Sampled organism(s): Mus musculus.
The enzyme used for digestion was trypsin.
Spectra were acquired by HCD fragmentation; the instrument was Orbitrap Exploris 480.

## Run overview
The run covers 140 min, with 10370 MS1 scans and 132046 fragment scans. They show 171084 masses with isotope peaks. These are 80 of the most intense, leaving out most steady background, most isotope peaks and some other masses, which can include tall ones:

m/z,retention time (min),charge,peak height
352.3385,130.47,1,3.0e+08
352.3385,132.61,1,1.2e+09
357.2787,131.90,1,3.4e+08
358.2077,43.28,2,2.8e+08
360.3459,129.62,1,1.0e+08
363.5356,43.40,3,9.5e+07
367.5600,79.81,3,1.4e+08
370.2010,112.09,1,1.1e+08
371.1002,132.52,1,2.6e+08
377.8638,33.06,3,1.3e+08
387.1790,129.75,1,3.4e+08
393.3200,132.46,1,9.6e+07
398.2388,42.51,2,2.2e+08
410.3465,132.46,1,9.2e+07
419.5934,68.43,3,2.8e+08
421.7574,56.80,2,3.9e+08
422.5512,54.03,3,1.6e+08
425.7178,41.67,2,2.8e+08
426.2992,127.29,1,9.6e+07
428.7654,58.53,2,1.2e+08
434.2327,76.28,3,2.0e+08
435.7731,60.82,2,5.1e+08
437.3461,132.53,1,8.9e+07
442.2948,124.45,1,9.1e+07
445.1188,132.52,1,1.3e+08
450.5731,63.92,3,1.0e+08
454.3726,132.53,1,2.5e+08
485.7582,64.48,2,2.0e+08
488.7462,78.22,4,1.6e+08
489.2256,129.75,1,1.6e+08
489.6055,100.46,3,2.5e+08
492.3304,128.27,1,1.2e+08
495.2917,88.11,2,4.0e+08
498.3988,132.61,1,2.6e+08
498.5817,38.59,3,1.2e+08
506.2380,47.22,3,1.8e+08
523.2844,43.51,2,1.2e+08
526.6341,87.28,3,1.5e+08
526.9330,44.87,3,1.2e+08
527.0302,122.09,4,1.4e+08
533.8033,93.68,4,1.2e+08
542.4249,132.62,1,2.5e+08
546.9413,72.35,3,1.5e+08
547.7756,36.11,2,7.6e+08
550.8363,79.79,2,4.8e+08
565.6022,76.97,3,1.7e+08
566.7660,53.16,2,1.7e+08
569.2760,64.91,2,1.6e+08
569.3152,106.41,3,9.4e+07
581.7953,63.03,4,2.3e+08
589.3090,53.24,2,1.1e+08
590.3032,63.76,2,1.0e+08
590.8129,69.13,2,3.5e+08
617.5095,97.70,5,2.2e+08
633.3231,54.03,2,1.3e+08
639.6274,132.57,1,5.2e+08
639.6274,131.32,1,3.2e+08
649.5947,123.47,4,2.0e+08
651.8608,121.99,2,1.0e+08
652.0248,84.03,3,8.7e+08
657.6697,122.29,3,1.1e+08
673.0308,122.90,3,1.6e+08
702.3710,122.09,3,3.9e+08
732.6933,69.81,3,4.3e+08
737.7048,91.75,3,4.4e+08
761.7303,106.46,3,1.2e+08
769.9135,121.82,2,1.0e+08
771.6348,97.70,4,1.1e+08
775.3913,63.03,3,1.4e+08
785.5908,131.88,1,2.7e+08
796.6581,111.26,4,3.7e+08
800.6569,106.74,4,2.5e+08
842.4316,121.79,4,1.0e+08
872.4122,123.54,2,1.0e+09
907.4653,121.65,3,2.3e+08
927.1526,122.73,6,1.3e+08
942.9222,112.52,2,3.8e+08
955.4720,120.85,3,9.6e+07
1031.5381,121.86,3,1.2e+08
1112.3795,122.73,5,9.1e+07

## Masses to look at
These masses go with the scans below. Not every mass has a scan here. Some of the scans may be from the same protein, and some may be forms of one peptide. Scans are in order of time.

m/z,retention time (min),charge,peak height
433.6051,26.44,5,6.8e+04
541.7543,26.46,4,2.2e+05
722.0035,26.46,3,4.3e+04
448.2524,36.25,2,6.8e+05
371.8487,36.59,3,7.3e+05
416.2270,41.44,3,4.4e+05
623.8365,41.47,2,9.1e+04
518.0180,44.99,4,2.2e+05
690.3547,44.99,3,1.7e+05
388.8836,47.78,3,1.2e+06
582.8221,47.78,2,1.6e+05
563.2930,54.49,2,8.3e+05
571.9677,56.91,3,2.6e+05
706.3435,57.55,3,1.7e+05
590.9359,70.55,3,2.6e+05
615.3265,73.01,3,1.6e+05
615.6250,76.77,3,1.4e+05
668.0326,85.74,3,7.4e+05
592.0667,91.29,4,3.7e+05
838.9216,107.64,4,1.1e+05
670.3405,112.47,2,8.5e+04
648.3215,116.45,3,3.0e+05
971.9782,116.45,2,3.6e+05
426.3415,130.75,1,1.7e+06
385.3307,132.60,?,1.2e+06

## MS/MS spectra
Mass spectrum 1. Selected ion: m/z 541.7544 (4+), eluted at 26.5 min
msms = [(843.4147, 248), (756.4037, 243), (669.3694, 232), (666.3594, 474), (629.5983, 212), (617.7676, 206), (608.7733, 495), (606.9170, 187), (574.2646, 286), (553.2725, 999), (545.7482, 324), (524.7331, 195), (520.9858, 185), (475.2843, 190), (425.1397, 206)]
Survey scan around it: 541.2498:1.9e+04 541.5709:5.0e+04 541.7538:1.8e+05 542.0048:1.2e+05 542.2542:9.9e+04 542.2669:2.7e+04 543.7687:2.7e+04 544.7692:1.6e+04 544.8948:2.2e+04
First choice: RPPSDIHDGDGSSSSGHQSLK - good, 90%
From: Regulator of G-protein signaling 10 (Rgs10, Q9CQE5)
Annotation:
- internal HDGD, 425.14
- y4, 475.28
- b10^2+, 545.75
- b5, 553.27
- b11^2+, 574.26
- b12-18^2+, 608.77
- b12^2+, 617.77
- b6, 666.36
- y6, 669.37
- y7, 756.40

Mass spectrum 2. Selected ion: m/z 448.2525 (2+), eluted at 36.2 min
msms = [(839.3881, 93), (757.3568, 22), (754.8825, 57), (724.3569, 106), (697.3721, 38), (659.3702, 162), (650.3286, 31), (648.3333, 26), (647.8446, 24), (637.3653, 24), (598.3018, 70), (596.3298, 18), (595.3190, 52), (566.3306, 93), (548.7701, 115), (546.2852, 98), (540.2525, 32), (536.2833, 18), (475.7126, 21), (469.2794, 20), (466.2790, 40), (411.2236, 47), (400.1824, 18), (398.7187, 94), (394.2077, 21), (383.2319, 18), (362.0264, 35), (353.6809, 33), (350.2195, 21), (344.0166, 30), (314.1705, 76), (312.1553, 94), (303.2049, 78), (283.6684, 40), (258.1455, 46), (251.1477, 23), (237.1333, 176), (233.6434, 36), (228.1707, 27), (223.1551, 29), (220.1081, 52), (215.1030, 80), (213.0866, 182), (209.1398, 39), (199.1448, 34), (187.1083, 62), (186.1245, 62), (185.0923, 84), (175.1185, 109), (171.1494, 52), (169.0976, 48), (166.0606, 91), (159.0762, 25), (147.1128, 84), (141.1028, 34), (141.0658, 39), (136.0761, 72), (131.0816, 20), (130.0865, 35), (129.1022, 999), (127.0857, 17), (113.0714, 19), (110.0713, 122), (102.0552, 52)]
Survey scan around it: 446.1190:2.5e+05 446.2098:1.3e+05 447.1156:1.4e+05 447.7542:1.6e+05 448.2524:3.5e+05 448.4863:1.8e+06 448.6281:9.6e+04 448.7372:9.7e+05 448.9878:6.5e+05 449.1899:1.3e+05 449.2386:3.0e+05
First choice: VHIGADGVK - firm, 99%
From: AHNAK nucleoprotein (Ahnak, E9Q616)
Annotation:
- imm(H), 110.07
- y1-18, 129.10
- y1-17, 130.09
- y1, 147.11
- a2, 209.14
- y2-18, 228.17
- b2, 237.13
- y3, 303.20
- b3, 350.22
- y8^2+, 398.72
- y6, 546.29
- b7, 650.33
- y7, 659.37
Looks chimeric with: GKPDVVVKEDEEYKR, charge 4, m/z 448.49; its peaks: y1 175.12, b2 186.12, y3 466.28, y4 595.32, y5 724.36, y6 839.39

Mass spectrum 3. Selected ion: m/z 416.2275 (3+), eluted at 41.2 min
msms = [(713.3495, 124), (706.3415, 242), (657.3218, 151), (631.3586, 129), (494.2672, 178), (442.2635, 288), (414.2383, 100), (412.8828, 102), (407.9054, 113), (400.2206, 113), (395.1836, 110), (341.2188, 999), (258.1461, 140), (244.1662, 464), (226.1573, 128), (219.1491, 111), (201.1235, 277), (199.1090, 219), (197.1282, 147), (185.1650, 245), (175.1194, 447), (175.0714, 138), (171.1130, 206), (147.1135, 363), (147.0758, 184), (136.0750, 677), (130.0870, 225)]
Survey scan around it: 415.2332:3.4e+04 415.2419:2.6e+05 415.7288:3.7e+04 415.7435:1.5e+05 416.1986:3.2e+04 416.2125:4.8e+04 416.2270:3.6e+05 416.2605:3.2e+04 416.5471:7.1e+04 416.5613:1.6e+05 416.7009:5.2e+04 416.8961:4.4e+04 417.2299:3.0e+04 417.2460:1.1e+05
First choice: VKGEYEVTPPK - firm, 99%
From: AHNAK nucleoprotein (Ahnak, E9Q616)
Annotation:
- y1-17, 130.09
- imm(Y), 136.08
- y1, 147.11
- y3^2+, 171.11
- b4-17^2+, 199.11
- internal VT, 201.12
- y2-18, 226.16
- y2, 244.17
- y3, 341.22
- b4, 414.24
- y4, 442.26
- b6, 706.34

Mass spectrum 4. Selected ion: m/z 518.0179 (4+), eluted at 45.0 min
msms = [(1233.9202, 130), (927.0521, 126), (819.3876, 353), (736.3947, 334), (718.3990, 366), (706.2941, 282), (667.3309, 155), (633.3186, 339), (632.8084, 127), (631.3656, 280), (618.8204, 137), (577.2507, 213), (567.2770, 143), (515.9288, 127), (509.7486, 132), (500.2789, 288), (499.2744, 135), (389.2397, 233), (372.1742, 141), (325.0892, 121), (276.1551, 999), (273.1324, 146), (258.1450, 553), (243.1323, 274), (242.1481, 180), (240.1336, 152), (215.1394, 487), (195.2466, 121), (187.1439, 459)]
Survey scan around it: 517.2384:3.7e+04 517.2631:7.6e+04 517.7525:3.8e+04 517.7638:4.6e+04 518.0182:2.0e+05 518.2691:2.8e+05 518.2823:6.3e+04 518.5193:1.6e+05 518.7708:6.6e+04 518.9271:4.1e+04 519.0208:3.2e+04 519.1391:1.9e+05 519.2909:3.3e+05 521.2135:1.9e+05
First choice: LQKEVETHANNSSIELEK - good, 90%
From: Serine/threonine-protein kinase TAO3 (Taok3, Q8BYC6)
Annotation:
- internal IE-28, 215.14
- b2, 242.15
- internal IE, 243.13
- y2-18, 258.15
- y2, 276.16
- internal ELE, 372.17
- y3, 389.24
- y15^3+, 567.28
- y5, 631.37
- b11^2+, 632.81
- b12-18^2+, 667.33
- y6, 718.40

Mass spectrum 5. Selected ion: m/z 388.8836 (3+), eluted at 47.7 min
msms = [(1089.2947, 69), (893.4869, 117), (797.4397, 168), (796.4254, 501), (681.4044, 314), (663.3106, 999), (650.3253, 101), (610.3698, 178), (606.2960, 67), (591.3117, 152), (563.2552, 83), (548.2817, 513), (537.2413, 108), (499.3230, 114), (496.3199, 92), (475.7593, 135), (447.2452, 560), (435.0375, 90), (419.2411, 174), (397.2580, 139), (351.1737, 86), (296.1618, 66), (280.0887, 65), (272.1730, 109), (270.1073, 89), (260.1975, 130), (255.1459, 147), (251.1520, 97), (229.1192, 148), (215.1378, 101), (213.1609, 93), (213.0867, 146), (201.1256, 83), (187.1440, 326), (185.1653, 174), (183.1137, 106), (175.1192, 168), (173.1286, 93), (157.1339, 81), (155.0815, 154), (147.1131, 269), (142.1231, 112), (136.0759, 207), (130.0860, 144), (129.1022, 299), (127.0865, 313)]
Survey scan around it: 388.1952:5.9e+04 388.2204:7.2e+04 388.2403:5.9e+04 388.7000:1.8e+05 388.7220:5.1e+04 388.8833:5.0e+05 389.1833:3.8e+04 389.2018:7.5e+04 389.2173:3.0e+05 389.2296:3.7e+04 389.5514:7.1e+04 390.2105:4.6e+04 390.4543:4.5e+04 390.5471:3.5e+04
First choice: ITGPDANVHLK - firm, 99%
From: AHNAK nucleoprotein (Ahnak, E9Q616)
Annotation:
- y1-18, 129.10
- y1-17, 130.09
- y1, 147.11
- a2, 187.14
- b2, 215.14
- y2, 260.20
- internal GPD, 270.11
- y3, 397.26
- y8^2+, 447.25
- y9^2+, 475.76
- y4, 496.32
- y5, 610.37
- y6, 681.40
- y7, 796.43
- y8, 893.49

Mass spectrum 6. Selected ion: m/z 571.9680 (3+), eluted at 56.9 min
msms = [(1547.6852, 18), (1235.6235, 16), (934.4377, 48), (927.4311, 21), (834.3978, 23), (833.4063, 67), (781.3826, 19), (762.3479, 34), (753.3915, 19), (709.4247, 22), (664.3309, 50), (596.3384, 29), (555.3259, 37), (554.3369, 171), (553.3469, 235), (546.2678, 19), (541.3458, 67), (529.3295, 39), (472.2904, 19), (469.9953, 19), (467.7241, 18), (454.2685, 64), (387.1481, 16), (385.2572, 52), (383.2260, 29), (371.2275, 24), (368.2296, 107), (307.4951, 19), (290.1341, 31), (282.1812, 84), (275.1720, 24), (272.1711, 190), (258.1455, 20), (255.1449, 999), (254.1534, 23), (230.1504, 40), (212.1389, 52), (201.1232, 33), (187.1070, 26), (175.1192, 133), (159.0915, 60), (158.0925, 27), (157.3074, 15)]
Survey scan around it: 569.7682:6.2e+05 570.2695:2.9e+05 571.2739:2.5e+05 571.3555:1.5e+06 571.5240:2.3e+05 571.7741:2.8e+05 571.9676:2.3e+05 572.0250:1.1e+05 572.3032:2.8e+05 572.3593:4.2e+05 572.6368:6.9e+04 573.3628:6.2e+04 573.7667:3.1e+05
First choice: KLEPQIATASEYAHR - good, 90%
From: Perilipin-3 (Plin3, Q9DBG5)
Annotation:
- y1-17, 158.09
- y1, 175.12
- b3, 371.23
- y8^2+, 467.72
- y4, 546.27
- b5, 596.34
- b6, 709.42
- y6, 762.35
- y7, 833.41
- y8, 934.44

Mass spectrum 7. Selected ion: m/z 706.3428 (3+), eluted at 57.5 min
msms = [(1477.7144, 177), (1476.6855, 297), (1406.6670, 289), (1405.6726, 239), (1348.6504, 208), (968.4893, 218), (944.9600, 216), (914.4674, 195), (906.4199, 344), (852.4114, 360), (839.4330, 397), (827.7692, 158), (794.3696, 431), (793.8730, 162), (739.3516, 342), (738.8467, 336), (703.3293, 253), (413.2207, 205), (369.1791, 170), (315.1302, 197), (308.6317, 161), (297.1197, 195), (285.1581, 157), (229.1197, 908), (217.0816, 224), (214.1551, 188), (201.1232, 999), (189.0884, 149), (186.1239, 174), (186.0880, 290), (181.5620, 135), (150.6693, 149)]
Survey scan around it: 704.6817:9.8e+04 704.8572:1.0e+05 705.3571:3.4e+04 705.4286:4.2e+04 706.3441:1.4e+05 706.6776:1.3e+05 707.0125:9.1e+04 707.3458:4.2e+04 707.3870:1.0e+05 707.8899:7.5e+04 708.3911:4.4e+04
First choice: VEANVQAGAGEGKWEESEVK - good, 90%
From: AHNAK nucleoprotein (Ahnak, E9Q616)
Annotation:
- internal AN, 186.09
- internal GK, 186.12
- internal ES-28, 189.09
- a2, 201.12
- internal ES, 217.08
- b2, 229.12
- internal ANV, 285.16
- internal EAN-18, 297.12
- internal EAN, 315.13
- y13^2+, 703.33
- y14^2+, 738.85
- y14^2+ isotope, 739.35
- y15-18^2+, 793.87
- y15-17^2+, 794.37
- y16^2+, 852.41
- y7, 906.42
- y18^2+, 944.96
- y12, 1348.65
- y13, 1405.67
- y13 isotope, 1406.67
- y14, 1476.69

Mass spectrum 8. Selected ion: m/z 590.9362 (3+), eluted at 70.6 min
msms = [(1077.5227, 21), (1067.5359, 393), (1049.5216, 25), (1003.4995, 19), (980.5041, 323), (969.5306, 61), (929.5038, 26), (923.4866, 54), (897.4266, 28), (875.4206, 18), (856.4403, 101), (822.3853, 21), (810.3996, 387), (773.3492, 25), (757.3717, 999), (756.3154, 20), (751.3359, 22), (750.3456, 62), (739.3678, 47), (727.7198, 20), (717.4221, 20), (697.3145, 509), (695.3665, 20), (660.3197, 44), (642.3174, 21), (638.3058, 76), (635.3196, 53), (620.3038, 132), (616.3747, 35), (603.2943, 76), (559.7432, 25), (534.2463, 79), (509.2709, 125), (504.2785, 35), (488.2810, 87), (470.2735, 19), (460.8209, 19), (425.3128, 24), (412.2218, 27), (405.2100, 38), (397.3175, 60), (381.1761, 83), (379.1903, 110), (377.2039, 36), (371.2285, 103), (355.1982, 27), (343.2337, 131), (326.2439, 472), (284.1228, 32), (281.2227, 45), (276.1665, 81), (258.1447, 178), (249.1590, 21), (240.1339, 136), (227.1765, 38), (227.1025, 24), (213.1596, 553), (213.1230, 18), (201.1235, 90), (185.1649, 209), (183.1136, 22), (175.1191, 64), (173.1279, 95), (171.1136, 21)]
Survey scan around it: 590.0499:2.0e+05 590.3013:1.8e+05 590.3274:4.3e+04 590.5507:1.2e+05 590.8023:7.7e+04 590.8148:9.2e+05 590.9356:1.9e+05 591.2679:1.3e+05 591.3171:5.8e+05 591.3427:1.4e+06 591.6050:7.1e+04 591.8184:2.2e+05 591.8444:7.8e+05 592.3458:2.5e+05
First choice: QERETETFDMESLR - good, 90%
From: Serine/threonine-protein kinase TAO3 (Taok3, Q8BYC6)
Annotation:
- y1, 175.12
- y4, 504.28
- b9-18^2+, 559.74
- y5, 635.32
- y6, 750.35
- b6-17, 756.32
- b6, 773.35
Looks chimeric with: ISGLIYEETR, charge 2, m/z 590.81; its peaks: b2 201.12, b3 258.14, y2 276.17, b4 371.23, y3 405.21, y5 697.31, y6 810.40, y7 923.49, y8 980.50, y9 1067.54

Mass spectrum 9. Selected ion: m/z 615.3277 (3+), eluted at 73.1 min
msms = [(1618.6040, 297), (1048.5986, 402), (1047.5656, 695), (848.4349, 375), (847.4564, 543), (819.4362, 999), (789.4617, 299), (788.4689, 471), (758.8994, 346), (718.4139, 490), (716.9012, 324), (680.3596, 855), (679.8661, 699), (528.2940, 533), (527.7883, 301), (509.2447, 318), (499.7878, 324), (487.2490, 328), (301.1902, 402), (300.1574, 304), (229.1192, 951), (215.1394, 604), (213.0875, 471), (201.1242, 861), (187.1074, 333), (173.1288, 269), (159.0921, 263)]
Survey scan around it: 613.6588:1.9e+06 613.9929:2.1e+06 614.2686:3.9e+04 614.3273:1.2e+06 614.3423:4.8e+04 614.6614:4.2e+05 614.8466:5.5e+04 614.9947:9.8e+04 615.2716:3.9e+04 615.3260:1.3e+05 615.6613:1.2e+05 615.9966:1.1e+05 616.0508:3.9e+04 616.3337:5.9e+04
First choice: VEVSAPDVSIEGSEGKLK - good, 90%
From: AHNAK nucleoprotein (Ahnak, E9Q616)
Annotation:
- a2, 201.12
- b2, 229.12
- internal IEG, 300.16
- y13^2+, 679.87
- y7, 718.41
- y15^2+, 758.90
- y8, 847.46
- y10, 1047.57

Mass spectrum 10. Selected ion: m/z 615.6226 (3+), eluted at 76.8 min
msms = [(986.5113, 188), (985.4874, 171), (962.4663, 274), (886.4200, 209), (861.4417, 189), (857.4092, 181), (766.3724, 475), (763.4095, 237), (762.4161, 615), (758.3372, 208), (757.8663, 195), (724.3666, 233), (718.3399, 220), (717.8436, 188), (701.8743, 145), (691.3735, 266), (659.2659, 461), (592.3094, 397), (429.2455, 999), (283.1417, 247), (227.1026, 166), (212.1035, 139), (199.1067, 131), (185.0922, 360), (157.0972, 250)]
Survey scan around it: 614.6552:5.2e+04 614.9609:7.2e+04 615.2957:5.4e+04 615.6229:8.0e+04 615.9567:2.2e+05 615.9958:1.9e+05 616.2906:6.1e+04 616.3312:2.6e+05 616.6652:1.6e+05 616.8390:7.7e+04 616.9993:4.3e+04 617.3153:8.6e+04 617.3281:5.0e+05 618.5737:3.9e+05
First choice: SPEPGQTWTHEVFSSR - good, 90%
From: AHNAK nucleoprotein (Ahnak, E9Q616)
Annotation:
- a2, 157.10
- b2, 185.09
- internal PGQ, 283.14
- y12^2+, 717.84
- y12^2+ isotope, 718.34
- y6, 724.37
- y13-17^2+, 757.87
- y13^2+, 766.37
- y8, 962.47

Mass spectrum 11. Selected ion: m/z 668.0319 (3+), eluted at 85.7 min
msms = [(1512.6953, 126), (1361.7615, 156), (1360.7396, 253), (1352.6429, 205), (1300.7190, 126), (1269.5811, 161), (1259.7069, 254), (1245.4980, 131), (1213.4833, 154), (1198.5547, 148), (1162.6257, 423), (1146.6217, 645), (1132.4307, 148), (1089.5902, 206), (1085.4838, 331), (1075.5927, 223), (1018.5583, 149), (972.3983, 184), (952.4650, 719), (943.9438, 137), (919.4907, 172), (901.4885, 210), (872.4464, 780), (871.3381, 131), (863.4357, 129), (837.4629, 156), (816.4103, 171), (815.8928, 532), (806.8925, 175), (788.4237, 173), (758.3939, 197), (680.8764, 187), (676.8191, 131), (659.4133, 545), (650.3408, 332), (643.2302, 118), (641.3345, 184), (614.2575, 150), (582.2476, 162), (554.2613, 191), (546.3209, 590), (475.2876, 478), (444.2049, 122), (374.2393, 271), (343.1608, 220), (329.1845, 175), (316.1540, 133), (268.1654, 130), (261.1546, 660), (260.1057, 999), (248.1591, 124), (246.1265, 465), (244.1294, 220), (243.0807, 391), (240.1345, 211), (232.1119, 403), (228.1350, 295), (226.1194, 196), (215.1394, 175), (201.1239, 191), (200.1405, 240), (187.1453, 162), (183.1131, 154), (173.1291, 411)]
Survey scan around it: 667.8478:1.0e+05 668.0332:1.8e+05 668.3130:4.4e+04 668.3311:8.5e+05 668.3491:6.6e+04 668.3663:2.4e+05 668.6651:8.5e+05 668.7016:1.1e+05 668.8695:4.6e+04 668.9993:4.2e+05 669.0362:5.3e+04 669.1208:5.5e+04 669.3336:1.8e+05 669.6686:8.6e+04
First choice: VTGAVDVTLGAVQNSVDKTK - good, 90%
From: Perilipin-3 (Plin3, Q9DBG5)
Annotation:
- a2, 173.13
- b2-18, 183.11
- b2, 201.12
- internal GAV, 228.14
- b3-18, 240.13
- y2, 248.16
- internal DVT, 316.15
- b4, 329.18
- internal GAVD, 343.16
- y13^2+, 680.88
- y16^2+, 837.46
- y18^2+, 901.49
- y8, 919.49
- y9, 1018.56
- y10, 1089.59
- y11, 1146.62
- y12, 1259.71
- y13, 1360.74

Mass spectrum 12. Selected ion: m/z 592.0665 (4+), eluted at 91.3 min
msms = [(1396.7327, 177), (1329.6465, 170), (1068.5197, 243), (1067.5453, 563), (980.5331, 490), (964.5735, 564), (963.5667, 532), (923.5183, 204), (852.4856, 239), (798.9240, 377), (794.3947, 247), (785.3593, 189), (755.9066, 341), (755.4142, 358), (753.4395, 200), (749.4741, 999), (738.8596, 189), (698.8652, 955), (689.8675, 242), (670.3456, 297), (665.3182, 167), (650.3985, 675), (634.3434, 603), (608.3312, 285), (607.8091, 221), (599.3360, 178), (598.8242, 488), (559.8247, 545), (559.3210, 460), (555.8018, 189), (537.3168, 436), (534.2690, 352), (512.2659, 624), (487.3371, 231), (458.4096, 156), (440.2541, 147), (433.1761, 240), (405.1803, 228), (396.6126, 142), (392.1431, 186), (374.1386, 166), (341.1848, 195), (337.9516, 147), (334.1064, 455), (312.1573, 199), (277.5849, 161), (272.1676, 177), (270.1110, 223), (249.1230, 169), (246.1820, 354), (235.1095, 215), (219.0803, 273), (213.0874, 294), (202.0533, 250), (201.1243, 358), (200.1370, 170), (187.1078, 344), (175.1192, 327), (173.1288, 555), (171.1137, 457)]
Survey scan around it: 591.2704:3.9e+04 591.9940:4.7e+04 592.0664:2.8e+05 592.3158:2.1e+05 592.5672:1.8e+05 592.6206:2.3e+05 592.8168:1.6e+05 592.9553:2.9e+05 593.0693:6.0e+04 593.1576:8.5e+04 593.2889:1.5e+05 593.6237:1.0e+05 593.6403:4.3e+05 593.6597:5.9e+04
First choice: VSVATPDVSLEASEGAVKLPHMK - good, 90%
From: AHNAK nucleoprotein (Ahnak, E9Q616)
Annotation:
- b2, 187.11
- internal PDV, 312.16
- b5-18, 440.25
- y4, 512.27
- y11^2+, 598.82
- y5-17, 608.33
- y12^2+, 634.34
- b7, 670.35
- y13-18^2+, 689.87
- y13^2+, 698.87
- y6, 753.44
- y14^2+, 755.41
- y15^2+, 798.92
- y13, 1396.73

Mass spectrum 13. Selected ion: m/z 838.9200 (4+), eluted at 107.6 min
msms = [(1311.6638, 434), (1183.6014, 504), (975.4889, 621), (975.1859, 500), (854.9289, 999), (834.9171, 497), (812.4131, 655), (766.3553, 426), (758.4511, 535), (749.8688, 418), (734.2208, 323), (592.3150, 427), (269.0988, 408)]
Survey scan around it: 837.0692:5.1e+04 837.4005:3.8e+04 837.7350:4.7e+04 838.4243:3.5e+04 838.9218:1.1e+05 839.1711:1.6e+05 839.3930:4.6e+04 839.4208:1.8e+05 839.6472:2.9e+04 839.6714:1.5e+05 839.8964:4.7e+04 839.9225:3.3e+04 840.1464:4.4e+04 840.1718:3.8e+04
First choice: [Acetyl]-MEKEEETTRELLLPNWQGSGSHGLTIAQR - tentative, 60%
From: AHNAK nucleoprotein (Ahnak, E9Q616), if the peptide is right
Annotation:
- y12^2+, 592.32
- y7, 758.45
- b12^2+, 766.36
- y16^2+, 854.93
- y12, 1183.60
- y13, 1311.66

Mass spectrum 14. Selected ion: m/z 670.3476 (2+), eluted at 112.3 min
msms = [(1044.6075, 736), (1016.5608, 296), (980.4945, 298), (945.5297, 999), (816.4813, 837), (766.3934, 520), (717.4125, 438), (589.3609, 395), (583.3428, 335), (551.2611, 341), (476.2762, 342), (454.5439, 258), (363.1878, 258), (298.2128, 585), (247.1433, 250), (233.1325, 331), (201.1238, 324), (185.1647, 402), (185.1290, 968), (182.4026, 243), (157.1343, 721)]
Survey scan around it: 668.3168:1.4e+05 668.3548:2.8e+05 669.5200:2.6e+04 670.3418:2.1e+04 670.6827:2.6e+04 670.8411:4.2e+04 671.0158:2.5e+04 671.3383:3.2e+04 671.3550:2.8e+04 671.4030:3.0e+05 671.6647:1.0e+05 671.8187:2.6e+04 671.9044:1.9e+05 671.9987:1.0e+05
First choice: EHEGAVQLLESK - good, 90%
From: RIMS-binding protein 2 (Rimbp2, Q80U40)
Annotation:
- y3, 363.19
- y4, 476.28
- y5, 589.36
- y6, 717.41
- y7, 816.48

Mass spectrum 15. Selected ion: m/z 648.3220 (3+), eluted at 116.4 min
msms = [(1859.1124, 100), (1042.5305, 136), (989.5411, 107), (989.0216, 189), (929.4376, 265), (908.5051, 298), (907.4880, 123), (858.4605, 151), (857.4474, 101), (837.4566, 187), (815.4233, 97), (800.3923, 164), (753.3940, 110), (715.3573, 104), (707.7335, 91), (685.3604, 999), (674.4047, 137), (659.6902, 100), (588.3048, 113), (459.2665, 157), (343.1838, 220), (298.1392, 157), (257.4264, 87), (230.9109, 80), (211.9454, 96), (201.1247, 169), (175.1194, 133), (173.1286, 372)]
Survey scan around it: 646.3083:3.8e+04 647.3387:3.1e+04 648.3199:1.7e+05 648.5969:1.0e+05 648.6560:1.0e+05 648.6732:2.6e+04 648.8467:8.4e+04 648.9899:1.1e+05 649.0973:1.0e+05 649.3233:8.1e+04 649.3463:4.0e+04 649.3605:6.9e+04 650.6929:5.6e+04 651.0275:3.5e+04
First choice: WASSLENLLEDPEGVQR - good, 90%
From: Regulator of G-protein signaling 10 (Rgs10, Q9CQE5)
Annotation:
- internal SL-28, 173.13
- y1, 175.12
- internal SL, 201.12
- y6^2+, 343.18
- y4, 459.27
- y5, 588.30
- y6, 685.36
- y7, 800.39
- y8, 929.44
- y9, 1042.53

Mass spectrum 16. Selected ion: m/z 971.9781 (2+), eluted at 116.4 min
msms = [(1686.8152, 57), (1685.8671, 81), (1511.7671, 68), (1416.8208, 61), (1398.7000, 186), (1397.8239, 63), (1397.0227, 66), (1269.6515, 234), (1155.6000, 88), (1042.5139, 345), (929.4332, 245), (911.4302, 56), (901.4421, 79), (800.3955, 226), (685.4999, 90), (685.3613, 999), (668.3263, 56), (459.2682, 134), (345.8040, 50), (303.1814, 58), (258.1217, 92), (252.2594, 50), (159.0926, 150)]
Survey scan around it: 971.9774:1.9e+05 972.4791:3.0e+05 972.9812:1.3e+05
Same neutral mass as scan 15, at another charge and at about the same time. Recurring here: scan 15's y4, y6, y7, y8 and y9.
First choice: WASSLENLLEDPEGVQR - firm, 99%
From: Regulator of G-protein signaling 10 (Rgs10, Q9CQE5)
Annotation:
- imm(W), 159.09
- b2, 258.12
- y2, 303.18
- y4, 459.27
- y6-17, 668.33
- y6, 685.36
- y7, 800.40
- b8, 901.44
- y8-18, 911.43
- y8, 929.43
- y9, 1042.51
- y10, 1155.60
- y11, 1269.65
- y12, 1398.70
- y13, 1511.77
- y15, 1685.87

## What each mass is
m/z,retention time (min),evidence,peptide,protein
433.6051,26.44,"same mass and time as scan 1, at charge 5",RPPSDIHDGDGSSSSGHQSLK,Rgs10
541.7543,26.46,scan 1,RPPSDIHDGDGSSSSGHQSLK,Rgs10
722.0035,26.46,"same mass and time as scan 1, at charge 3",RPPSDIHDGDGSSSSGHQSLK,Rgs10
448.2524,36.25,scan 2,VHIGADGVK,Ahnak
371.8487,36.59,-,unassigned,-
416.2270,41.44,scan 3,VKGEYEVTPPK,Ahnak
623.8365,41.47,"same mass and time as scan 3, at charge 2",VKGEYEVTPPK,Ahnak
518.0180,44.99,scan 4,LQKEVETHANNSSIELEK,Taok3
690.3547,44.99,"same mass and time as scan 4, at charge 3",LQKEVETHANNSSIELEK,Taok3
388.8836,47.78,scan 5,ITGPDANVHLK,Ahnak
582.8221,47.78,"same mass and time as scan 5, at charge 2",ITGPDANVHLK,Ahnak
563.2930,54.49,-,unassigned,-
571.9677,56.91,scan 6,KLEPQIATASEYAHR,Plin3
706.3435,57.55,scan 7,VEANVQAGAGEGKWEESEVK,Ahnak
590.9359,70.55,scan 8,QERETETFDMESLR,Taok3
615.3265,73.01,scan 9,VEVSAPDVSIEGSEGKLK,Ahnak
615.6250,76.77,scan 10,SPEPGQTWTHEVFSSR,Ahnak
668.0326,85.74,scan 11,VTGAVDVTLGAVQNSVDKTK,Plin3
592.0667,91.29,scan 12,VSVATPDVSLEASEGAVKLPHMK,Ahnak
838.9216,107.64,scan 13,[Acetyl]-MEKEEETTRELLLPNWQGSGSHGLTIAQR (uncertain),"Ahnak, if the peptide is right"
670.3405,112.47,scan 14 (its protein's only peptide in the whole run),EHEGAVQLLESK,Rimbp2 (rests on one peptide)
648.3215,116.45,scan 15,WASSLENLLEDPEGVQR,Rgs10
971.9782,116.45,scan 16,WASSLENLLEDPEGVQR,Rgs10
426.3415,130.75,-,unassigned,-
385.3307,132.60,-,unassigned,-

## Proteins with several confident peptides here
- Scans 1, 15 and 16: 2 peptides of Regulator of G-protein signaling 10 (Rgs10, Q9CQE5). These scans cover residues 13-33 and 38-54 of its 181 residues.
- Scans 2, 3, 5, 7, 9, 10 and 12: 7 peptides of AHNAK nucleoprotein (Ahnak, E9Q616). These scans cover residues 94-109, 712-722, 784-801, 4694-4704, 5118-5126, 5165-5187 and 5460-5479 of its 5656 residues. Scan 13 may belong here too.
- Scans 4 and 8: 2 peptides of Serine/threonine-protein kinase TAO3 (Taok3, Q8BYC6). These scans cover residues 493-510 and 868-881 of its 898 residues.
- Scans 6 and 11: 2 peptides of Perilipin-3 (Plin3, Q9DBG5). These scans cover residues 84-98 and 151-170 of its 437 residues.